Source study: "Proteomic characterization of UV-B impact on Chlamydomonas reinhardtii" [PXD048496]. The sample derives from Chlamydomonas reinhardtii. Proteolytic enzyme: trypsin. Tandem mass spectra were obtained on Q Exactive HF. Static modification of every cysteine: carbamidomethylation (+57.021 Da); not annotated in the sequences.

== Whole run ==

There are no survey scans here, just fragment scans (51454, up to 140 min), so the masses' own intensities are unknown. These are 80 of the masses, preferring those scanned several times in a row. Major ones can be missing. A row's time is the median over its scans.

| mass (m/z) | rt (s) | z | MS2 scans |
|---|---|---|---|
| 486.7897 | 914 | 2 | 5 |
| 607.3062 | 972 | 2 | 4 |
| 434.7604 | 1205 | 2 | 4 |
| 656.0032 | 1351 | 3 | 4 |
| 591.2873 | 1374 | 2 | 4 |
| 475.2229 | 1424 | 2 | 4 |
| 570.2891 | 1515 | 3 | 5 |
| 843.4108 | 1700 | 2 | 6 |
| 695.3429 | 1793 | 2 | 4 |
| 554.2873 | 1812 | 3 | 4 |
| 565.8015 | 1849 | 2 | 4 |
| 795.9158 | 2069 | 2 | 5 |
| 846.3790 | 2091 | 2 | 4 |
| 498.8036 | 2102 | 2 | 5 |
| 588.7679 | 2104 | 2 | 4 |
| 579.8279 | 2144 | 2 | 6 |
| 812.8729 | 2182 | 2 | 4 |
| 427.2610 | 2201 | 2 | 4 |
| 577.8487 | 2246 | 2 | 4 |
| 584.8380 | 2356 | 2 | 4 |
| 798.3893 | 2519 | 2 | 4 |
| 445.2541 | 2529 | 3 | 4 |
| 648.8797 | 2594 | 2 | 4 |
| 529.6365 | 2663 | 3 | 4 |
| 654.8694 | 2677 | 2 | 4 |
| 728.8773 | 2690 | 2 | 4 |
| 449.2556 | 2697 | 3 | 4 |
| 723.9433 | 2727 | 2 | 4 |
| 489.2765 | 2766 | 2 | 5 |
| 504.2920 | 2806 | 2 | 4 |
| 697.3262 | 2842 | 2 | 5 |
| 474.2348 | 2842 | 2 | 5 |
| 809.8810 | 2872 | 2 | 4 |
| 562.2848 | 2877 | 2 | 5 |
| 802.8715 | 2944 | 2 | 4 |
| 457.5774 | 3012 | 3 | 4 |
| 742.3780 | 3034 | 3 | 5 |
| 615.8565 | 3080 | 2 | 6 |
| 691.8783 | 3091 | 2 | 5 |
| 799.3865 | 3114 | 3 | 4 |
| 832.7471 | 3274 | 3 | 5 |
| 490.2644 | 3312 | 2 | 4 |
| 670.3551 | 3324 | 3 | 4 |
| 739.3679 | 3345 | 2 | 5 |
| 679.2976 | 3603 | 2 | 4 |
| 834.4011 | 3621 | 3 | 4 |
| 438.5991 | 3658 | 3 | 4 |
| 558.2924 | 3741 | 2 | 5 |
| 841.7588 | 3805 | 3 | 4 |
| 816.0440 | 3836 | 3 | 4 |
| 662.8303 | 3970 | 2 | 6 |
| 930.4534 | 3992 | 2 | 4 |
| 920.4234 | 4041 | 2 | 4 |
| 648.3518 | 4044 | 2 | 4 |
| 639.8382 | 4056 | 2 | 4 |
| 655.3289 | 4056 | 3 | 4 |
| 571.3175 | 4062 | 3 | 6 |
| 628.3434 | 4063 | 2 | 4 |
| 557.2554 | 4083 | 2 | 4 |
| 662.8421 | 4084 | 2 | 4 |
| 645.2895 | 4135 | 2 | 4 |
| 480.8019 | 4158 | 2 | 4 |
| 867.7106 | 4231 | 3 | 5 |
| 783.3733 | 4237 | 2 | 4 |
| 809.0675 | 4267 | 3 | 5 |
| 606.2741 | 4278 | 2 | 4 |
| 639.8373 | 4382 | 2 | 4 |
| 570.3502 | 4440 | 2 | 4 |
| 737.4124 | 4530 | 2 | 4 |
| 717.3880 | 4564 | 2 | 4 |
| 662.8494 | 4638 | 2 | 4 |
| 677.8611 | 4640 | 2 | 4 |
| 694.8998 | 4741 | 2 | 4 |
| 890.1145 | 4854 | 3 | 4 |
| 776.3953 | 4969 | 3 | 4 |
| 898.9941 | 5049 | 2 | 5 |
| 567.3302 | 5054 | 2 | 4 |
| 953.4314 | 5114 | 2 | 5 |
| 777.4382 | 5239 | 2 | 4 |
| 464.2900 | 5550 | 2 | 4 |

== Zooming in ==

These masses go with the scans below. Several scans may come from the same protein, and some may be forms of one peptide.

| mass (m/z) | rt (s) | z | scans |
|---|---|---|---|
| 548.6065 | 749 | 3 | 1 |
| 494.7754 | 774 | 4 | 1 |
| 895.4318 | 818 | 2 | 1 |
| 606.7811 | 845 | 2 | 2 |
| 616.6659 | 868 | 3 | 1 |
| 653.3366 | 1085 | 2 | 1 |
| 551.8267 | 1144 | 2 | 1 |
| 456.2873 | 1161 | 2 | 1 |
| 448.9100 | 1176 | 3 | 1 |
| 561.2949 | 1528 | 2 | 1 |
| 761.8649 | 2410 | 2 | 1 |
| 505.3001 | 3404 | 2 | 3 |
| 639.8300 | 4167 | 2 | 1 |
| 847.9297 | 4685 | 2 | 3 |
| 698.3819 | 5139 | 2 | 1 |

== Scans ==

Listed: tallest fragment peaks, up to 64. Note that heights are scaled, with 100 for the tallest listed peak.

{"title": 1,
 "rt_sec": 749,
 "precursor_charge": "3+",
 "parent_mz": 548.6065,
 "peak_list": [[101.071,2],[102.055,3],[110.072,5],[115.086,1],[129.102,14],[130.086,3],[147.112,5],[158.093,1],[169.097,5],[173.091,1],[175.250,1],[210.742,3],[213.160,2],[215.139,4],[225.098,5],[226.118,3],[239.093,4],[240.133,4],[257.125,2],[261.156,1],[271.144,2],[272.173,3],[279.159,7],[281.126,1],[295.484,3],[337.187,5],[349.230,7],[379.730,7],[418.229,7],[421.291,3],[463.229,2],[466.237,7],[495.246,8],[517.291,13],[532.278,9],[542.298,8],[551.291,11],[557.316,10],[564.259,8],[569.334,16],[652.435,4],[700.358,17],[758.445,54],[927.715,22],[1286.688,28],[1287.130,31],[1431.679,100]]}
What each peak is: 147.112 [y1+]; 418.229 [y4+]; 517.291 [y5+]; 758.445 [y8+]; 379.730 [y8++]; 564.259 [b11++]; 129.102 [y1-H2O+]; 130.086 [y1-NH3+]; 466.237 [internal KHEA]; 102.055 [immonium E]; 110.072 [immonium H]
Best hit: M(+15.99)DSKHEAAGALVEAAK - 90%
Protein: Uncharacterized protein (CHLRE_02g099150v5, A8I1Y7)

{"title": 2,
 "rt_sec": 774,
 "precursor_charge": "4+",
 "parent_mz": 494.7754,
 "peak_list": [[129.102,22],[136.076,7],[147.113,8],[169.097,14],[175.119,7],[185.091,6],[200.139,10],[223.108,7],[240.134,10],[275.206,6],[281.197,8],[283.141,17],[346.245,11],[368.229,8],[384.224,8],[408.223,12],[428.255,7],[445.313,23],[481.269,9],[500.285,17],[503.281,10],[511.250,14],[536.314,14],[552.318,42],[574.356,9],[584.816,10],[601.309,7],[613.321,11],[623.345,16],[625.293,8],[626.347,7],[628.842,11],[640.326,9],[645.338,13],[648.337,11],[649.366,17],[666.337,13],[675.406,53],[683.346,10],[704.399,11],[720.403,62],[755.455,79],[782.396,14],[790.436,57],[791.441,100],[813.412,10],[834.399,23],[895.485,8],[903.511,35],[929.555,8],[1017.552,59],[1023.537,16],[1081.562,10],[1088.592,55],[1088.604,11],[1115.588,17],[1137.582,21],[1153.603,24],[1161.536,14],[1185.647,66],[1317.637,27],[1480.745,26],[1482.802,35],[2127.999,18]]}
What each peak is: 147.113 [y1+]; 275.206 [y2+]; 346.245 [y3+]; 445.313 [y4+]; 574.356 [y5+]; 675.406 [y6+]; 790.436 [y7+]; 903.511 [y8+]; 1017.552 [y9+]; 1088.592 [y10+]; 1185.647 [y11+]; 628.842 [y12++]; 185.091 [b2+]; 384.224 [b4+]; 552.318 [b6+]; 649.366 [b7+]; 720.403 [b8+]; 791.441 [b9+]; 129.102 [y1-H2O+]; 584.816 [y11-NH3++]; 169.097 [internal PA]; 200.139 [internal AK]; 240.134 [internal APA]; 283.141 [internal PAN]; 368.229 [internal AKPA]; 408.223 [internal PAPAA]; 511.250 [internal PANLD]
Best hit: SPAKPAPAAPANLDTEVAKK - 99%
Protein: PB1 domain-containing protein (CHLRE_10g430501v5, A0A2K3D9U2)

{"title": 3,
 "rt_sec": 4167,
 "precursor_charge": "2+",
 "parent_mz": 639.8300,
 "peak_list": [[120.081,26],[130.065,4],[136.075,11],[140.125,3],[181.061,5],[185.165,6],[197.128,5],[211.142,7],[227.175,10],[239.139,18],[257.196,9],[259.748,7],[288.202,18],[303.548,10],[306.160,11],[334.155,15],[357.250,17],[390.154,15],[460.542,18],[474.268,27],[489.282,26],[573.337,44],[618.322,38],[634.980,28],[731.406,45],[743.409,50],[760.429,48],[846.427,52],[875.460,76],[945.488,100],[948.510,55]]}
What each peak is: 288.202 [y2+]; 618.322 [y6+]; 731.406 [y7+]; 846.427 [y8+]; 945.488 [y9+]; 334.155 [b2+]; 306.160 [a2+]; 120.081 [immonium F]
Best hit: FWVDLGADSLR - 99%
Protein: Plastid lipid-associated protein/fibrillin conserved domain-containing protein (CHLRE_16g674800v5, A0A2K3CVH1)

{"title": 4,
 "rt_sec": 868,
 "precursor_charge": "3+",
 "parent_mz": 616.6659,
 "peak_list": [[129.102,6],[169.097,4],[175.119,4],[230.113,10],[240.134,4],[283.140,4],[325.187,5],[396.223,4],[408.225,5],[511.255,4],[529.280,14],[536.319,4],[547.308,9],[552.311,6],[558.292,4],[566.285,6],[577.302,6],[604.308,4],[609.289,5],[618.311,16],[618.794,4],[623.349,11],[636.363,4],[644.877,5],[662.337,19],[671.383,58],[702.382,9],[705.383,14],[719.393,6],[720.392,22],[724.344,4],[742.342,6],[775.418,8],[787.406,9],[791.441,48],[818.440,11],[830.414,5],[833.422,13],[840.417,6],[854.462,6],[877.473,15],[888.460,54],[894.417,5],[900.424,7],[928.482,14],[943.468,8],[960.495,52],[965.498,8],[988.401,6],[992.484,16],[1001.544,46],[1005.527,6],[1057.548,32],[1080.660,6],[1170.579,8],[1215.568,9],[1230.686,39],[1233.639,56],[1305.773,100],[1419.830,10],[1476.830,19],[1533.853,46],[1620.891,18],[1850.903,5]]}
Relative to scan 2, the neutral mass is about 128.10 Da lighter. Shared peaks include that scan's b6+, b8+ and b9+. Shifted by that mass: that scan's y6+ to 547.308 (y5+ here), y7+ to 662.337 (y6+ here), y8+ to 775.418 (y7+ here), y10+ to 960.495 (y9+ here), y11+ to 1057.548 (y10+ here).
What each peak is: 547.308 [y5+]; 662.337 [y6+]; 775.418 [y7+]; 960.495 [y9+]; 1057.548 [y10+]; 529.280 [y10++]; 552.311 [b6+]; 325.187 [b7++]; 720.392 [b8+]; 791.441 [b9+]; 396.223 [b9++]; 129.102 [y1-H2O+]; 943.468 [y9-NH3+]; 702.382 [b8-H2O+]; 240.134 [internal APA]; 283.140 [internal PAN]; 408.225 [internal PAPAA]
Best hit: SPAKPAPAAPANLDTEVAK - 90%
Protein: PB1 domain-containing protein (CHLRE_10g430501v5, A0A2K3D9U2)

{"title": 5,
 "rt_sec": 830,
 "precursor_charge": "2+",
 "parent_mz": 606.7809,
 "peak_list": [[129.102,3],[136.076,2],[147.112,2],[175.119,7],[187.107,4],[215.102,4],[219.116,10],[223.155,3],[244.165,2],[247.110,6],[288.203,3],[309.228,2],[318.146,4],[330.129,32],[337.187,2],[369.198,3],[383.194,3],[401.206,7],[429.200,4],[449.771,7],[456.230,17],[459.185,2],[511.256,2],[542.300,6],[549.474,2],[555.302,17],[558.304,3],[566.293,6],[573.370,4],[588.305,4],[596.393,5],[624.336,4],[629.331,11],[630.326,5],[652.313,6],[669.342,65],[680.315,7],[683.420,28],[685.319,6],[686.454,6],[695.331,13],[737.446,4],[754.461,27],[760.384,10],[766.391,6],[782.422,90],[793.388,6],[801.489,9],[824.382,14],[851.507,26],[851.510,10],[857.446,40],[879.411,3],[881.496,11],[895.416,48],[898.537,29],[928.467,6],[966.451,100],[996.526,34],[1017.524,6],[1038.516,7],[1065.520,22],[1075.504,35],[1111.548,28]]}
What each peak is: 175.119 [y1+]; 566.293 [y4+]; 695.331 [y5+]; 824.382 [y6+]; 895.416 [y7+]; 966.451 [y8+]; 1065.520 [y9+]; 247.110 [b2+]; 318.146 [b3+]; 219.116 [a2+]; 136.076 [immonium Y]
Best hit: M(+15.99)VAAEEEYVR - 99%
Protein: Uncharacterized protein (CHLRE_10g444800v5, A8IHW6)
Looks chimeric with: VDDVINVSGHR (2+, m/z 605.81): 215.102 [b2+]; 330.129 [b3+]; 369.198 [y3+]; 429.200 [b4+]; 456.230 [y4+]; 555.302 [y5+]; 669.342 [y6+]; 782.422 [y7+]; 881.496 [y8+]; 996.526 [y9+]; 1111.548 [y10+]

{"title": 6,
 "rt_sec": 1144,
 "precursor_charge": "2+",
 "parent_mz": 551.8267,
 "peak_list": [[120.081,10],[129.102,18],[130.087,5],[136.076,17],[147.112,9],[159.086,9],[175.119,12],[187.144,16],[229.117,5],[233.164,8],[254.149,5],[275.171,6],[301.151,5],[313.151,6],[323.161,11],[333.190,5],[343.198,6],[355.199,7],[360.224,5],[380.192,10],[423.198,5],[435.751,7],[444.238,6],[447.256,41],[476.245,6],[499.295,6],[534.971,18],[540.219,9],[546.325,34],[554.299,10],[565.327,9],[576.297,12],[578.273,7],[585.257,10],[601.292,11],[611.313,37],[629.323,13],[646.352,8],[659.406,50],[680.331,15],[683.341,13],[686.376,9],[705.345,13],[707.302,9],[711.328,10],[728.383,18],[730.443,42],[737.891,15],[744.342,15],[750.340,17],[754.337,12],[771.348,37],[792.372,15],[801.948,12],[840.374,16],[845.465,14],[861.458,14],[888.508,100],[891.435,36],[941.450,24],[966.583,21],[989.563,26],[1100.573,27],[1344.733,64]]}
What each peak is: 147.112 [y1+]; 360.224 [y3+]; 447.256 [y4+]; 546.325 [y5+]; 659.406 [y6+]; 730.443 [y7+]; 888.508 [y9+]; 989.563 [y10+]; 129.102 [y1-H2O+]; 130.087 [y1-NH3+]; 343.198 [y3-NH3+]; 435.751 [y9-H2O++]; 254.149 [b3-H2O+]; 355.199 [b4-H2O+]; 187.144 [a2+]; 301.151 [internal VSN]
Best hit: LTGTALVSNVK - 99%
Protein: Plastid lipid-associated protein/fibrillin conserved domain-containing protein (CHLRE_16g674800v5, A0A2K3CVH1)

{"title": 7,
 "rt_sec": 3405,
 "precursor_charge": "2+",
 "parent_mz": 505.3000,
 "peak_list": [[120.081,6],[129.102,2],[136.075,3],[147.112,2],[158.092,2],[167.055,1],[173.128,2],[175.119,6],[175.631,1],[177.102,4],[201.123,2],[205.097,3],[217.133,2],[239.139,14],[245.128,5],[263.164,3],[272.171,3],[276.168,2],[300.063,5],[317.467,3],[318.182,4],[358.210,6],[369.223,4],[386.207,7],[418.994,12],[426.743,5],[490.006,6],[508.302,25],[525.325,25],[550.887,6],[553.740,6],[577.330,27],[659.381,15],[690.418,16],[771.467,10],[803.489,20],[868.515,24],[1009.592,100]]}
What each peak is: 175.119 [y1+]; 276.168 [y2+]; 577.330 [y5+]; 690.418 [y6+]; 803.489 [y7+]; 205.097 [b2+]; 318.182 [b3+]; 158.092 [y1-NH3+]; 177.102 [a2+]; 120.081 [immonium F]
Best hit: GFLLTSLTR as its M+2 isotope - 99%
Protein: CAAX prenyl protease 2/Lysostaphin resistance protein A-like domain-containing protein (CHLRE_06g310050v5, A0A2K3DRL1)

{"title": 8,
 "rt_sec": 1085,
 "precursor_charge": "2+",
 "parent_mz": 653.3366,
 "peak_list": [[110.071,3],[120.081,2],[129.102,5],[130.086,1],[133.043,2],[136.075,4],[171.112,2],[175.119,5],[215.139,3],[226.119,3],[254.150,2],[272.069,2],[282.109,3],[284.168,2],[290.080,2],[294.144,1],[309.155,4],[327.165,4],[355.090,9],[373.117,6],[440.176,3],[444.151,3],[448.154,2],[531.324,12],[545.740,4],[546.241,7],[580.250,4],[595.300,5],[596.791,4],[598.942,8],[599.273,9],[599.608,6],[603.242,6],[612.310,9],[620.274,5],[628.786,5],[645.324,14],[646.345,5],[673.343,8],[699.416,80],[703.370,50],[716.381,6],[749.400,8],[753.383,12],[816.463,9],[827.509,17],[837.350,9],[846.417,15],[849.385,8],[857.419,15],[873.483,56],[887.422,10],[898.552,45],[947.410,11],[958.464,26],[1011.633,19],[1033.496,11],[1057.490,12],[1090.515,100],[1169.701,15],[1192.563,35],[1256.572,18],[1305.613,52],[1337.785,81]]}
What each peak is: 175.119 [y1+]; 531.324 [y5+]; 646.345 [y6+]; 703.370 [y7+]; 816.463 [y8+]; 873.483 [y9+]; 1033.496 [y10+]; 1090.515 [y11+]; 215.139 [b2+]; 254.150 [b3-H2O+]; 133.043 [immonium C(cam)]
Best hit: LTGCGLGDSAVVR as its M+1 isotope - 99%
Protein: EF-hand domain-containing protein (CHLRE_12g522300v5, A0A2K3D481)

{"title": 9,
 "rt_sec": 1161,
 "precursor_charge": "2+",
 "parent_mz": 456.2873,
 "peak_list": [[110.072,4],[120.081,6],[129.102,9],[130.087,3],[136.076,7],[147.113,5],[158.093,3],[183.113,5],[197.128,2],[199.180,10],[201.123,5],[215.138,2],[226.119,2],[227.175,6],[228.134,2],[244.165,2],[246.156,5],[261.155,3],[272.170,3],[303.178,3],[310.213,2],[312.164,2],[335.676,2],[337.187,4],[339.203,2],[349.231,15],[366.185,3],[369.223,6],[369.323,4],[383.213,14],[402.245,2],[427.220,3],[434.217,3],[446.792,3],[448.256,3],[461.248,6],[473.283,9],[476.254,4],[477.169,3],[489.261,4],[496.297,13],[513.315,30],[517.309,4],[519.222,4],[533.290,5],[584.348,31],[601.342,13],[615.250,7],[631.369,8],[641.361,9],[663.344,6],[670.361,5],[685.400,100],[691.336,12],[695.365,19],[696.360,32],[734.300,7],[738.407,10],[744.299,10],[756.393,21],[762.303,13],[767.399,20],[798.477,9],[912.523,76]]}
What each peak is: 246.156 [y2+]; 513.315 [y5+]; 584.348 [y6+]; 685.400 [y7+]; 798.477 [y8+]; 227.175 [b2+]; 158.093 [y1-NH3+]; 310.213 [b3-H2O+]; 199.180 [a2+]; 226.119 [internal AGP]; 339.203 [internal AGPI]
Best hit: LLTAGPIAR - 99%
Protein: CAAX prenyl protease 2/Lysostaphin resistance protein A-like domain-containing protein (CHLRE_06g310050v5, A0A2K3DRL1)

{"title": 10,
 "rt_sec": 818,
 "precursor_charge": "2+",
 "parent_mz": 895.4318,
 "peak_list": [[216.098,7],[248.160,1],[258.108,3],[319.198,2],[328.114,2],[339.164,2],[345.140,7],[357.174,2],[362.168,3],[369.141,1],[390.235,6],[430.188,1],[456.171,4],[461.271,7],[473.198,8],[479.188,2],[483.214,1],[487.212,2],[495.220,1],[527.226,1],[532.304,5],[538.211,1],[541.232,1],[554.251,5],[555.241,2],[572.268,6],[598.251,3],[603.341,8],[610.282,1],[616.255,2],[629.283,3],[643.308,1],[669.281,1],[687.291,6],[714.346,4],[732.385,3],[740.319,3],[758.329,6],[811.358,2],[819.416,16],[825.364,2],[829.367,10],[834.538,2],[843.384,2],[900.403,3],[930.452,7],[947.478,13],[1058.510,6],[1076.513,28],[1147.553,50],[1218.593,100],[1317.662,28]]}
What each peak is: 248.160 [y2+]; 319.198 [y3+]; 390.235 [y4+]; 461.271 [y5+]; 532.304 [y6+]; 603.341 [y7+]; 732.385 [y8+]; 819.416 [y9+]; 947.478 [y10+]; 1076.513 [y11+]; 1147.553 [y12+]; 1218.593 [y13+]; 1317.662 [y14+]; 216.098 [b2+]; 345.140 [b3+]; 473.198 [b4+]; 572.268 [b5+]; 643.308 [b6+]; 714.346 [b7+]; 843.384 [b8+]; 930.452 [y10-NH3+]; 1058.510 [y11-H2O+]; 328.114 [b3-NH3+]; 456.171 [b4-NH3+]; 554.251 [b5-H2O+]; 555.241 [b5-NH3+]; 825.364 [b8-H2O+]; 258.108 [internal QE]; 339.164 [internal EQV-H2O]; 357.174 [internal EQV]
Best hit: SQEQVAAEQSEAAAAATK - 99%
Protein: PB1 domain-containing protein (CHLRE_10g430501v5, A0A2K3D9U2)

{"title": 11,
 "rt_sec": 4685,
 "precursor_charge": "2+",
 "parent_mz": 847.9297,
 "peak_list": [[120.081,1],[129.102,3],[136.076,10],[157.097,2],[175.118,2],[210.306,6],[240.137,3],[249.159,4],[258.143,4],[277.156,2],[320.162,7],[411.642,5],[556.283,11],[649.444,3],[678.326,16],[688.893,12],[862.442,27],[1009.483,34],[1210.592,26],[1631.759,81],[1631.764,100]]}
What each peak is: 678.326 [y6+]; 862.442 [y8+]; 1009.483 [y9+]; 157.097 [b2+]; 258.143 [b3+]; 240.137 [b3-H2O+]; 129.102 [a2+]
Best hit: VGTLDSLM(+15.99)ALSDELSK - 90%
Protein: V-type proton ATPase subunit C (CHLRE_06g250250v5, A8HYU2)

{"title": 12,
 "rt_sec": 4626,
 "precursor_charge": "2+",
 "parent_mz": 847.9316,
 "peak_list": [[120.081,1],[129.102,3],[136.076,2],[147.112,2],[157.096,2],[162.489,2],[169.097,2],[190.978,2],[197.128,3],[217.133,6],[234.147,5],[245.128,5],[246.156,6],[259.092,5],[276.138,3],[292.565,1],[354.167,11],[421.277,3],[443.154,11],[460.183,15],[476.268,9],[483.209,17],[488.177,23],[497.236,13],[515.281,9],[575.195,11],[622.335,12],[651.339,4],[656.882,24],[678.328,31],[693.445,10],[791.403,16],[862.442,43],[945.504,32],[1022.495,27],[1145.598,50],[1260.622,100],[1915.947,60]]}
The same precursor as scan 11. The peaks in common include scan 11's b2+, y6+ and y8+.
What each peak is: 147.112 [y1+]; 234.147 [y2+]; 476.268 [y4+]; 678.328 [y6+]; 791.403 [y7+]; 862.442 [y8+]; 157.096 [b2+]; 1145.598 [y11-CH4SO+]; 1260.622 [y12-CH4SO+]; 129.102 [a2+]
Best hit: VGTLDSLM(+15.99)ALSDELSK - 90%
Protein: V-type proton ATPase subunit C (CHLRE_06g250250v5, A8HYU2)

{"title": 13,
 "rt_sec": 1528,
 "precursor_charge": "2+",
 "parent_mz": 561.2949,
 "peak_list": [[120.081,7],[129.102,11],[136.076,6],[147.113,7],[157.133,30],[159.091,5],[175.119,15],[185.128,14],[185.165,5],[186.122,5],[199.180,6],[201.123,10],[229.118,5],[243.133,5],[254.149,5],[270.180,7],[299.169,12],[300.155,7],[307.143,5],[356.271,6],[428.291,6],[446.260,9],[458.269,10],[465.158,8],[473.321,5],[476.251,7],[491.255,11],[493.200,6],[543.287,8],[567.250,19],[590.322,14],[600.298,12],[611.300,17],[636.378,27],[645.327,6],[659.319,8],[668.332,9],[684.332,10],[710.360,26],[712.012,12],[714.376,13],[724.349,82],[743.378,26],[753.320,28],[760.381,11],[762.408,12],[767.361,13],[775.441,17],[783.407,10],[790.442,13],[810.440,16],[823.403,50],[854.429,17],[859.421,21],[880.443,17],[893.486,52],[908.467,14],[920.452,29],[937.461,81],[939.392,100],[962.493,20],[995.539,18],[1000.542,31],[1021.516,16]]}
What each peak is: 147.113 [y1+]; 446.260 [y4+]; 724.349 [y6+]; 937.461 [y8+]; 185.128 [b2+]; 299.169 [b3+]; 129.102 [y1-H2O+]; 543.287 [b5-H2O+]; 157.133 [a2+]; 300.155 [internal DAI]; 465.158 [internal YDDA]; 136.076 [immonium Y]
Best hit: ALNVYDDAIK - 98%
Protein: PB1 domain-containing protein (CHLRE_10g430501v5, A0A2K3D9U2)

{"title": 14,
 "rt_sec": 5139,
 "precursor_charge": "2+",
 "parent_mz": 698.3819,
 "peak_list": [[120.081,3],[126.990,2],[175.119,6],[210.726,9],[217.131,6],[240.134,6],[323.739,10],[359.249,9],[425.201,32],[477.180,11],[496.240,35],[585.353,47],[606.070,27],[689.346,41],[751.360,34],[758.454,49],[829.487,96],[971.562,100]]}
What each peak is: 175.119 [y1+]; 758.454 [y7+]; 829.487 [y8+]; 971.562 [y10+]; 425.201 [b4+]; 496.240 [b5+]
Best hit: (-17.03)-QAELAAASLQALAR - 90%
Protein: FAD/NAD(P)-binding domain-containing protein (CHLRE_12g555803v5, A0A2K3D749)

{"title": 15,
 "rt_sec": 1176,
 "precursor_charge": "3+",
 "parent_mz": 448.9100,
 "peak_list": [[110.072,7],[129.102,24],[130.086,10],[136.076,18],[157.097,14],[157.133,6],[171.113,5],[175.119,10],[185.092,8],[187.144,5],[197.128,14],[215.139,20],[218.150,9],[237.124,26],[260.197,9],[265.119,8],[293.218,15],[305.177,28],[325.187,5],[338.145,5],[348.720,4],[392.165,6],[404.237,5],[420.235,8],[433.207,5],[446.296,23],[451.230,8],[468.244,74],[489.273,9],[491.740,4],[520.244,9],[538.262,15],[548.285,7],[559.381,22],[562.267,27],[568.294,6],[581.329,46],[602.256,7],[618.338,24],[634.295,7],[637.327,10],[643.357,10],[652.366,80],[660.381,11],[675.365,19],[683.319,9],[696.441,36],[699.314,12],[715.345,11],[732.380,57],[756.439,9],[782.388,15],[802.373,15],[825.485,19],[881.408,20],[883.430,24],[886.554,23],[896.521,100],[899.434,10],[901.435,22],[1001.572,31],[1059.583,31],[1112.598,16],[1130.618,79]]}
What each peak is: 260.197 [y2+]; 446.296 [y4+]; 559.381 [y5+]; 696.441 [y6+]; 348.720 [y6++]; 825.485 [y7+]; 896.521 [y8+]; 1059.583 [y9+]; 185.092 [b2+]; 520.244 [b5+]; 899.434 [b8+]; 129.102 [y1-H2O+]; 130.086 [y1-NH3+]; 215.139 [y4-NH3++]; 404.237 [y7-H2O++]; 881.408 [b8-H2O+]; 157.097 [a2+]; 338.145 [internal AEH]; 433.207 [internal PTYA]; 451.230 [internal AEHL]; 699.314 [internal PTYAEH]; 110.072 [immonium H]; 136.076 [immonium Y]
Best hit: SPTYAEHLSVIK - 99%
Protein: Peroxisomal biogenesis factor 11 (CHLRE_06g263300v5, A0A2K3DMT5)

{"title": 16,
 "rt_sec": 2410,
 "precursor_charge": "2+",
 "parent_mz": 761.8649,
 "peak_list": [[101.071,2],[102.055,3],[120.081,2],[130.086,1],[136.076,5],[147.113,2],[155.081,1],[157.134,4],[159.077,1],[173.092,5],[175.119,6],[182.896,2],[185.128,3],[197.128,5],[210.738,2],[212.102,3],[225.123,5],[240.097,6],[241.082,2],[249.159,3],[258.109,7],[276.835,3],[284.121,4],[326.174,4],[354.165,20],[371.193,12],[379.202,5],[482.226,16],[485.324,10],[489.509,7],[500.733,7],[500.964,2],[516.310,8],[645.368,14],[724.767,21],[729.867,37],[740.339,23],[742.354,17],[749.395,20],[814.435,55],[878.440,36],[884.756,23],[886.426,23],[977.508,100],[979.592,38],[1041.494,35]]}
What each peak is: 147.113 [y1+]; 749.395 [y6+]; 878.440 [y7+]; 1041.494 [y8+]; 225.123 [b2+]; 354.165 [b3+]; 482.226 [b4+]; 130.086 [y1-NH3+]; 814.435 [y7-CH4SO+]; 977.508 [y8-CH4SO+]; 197.128 [a2+]; 326.174 [a3+]; 729.867 [precursor-CH4SO++]; 371.193 [internal LEQ]; 101.071 [immonium Q]; 102.055 [immonium E]; 136.076 [immonium Y]
Best hit: (-17.03)-QLEQYEEAVM(+15.99)RK - 99%
Protein: Uncharacterized protein (CHLRE_01g000850v5, A8JD41)

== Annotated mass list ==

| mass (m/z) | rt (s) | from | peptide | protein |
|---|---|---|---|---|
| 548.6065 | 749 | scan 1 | M(+15.99)DSKHEAAGALVEAAK | Uncharacterized protein (A8I1Y7) |
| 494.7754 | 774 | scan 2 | SPAKPAPAAPANLDTEVAKK | PB1 domain-containing protein (A0A2K3D9U2) |
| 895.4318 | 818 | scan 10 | SQEQVAAEQSEAAAAATK | PB1 domain-containing protein (A0A2K3D9U2) |
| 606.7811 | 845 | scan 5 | M(+15.99)VAAEEEYVR | Uncharacterized protein (A8IHW6) |
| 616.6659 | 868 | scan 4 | SPAKPAPAAPANLDTEVAK | PB1 domain-containing protein (A0A2K3D9U2) |
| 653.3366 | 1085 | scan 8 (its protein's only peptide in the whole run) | LTGCGLGDSAVVR as its M+1 isotope | EF-hand domain-containing protein (A0A2K3D481) (rests on one peptide) |
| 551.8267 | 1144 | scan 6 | LTGTALVSNVK | Plastid lipid-associated protein/fibrillin conserved domain-containing protein (A0A2K3CVH1) |
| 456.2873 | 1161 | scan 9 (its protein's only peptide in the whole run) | LLTAGPIAR | CAAX prenyl protease 2/Lysostaphin resistance protein A-like domain-containing protein (A0A2K3DRL1) (rests on one peptide) |
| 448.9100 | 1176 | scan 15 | SPTYAEHLSVIK | Peroxisomal biogenesis factor 11 (A0A2K3DMT5) |
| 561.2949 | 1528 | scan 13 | ALNVYDDAIK | PB1 domain-containing protein (A0A2K3D9U2) |
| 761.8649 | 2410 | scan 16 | (-17.03)-QLEQYEEAVM(+15.99)RK | Uncharacterized protein (A8JD41) |
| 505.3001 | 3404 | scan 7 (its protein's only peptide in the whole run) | GFLLTSLTR as its M+2 isotope | CAAX prenyl protease 2/Lysostaphin resistance protein A-like domain-containing protein (A0A2K3DRL1) (rests on one peptide) |
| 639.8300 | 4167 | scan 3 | FWVDLGADSLR | Plastid lipid-associated protein/fibrillin conserved domain-containing protein (A0A2K3CVH1) |
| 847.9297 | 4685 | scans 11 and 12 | VGTLDSLM(+15.99)ALSDELSK | V-type proton ATPase subunit C (A8HYU2) |
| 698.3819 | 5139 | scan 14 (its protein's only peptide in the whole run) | (-17.03)-QAELAAASLQALAR | FAD/NAD(P)-binding domain-containing protein (A0A2K3D749) (rests on one peptide) |

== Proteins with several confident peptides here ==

- Scans 2, 4, 10 and 13: 4 peptides of PB1 domain-containing protein (CHLRE_10g430501v5, A0A2K3D9U2). These scans cover residues 8-27, 47-56 and 502-519 of its 690 residues.
- Scans 3 and 6: 2 peptides of Plastid lipid-associated protein/fibrillin conserved domain-containing protein (CHLRE_16g674800v5, A0A2K3CVH1). These scans cover residues 125-135 and 167-177 of its 237 residues.
- Scans 7 and 9: 2 peptides of CAAX prenyl protease 2/Lysostaphin resistance protein A-like domain-containing protein (CHLRE_06g310050v5, A0A2K3DRL1). These scans cover residues 171-179 and 276-284 of its 372 residues.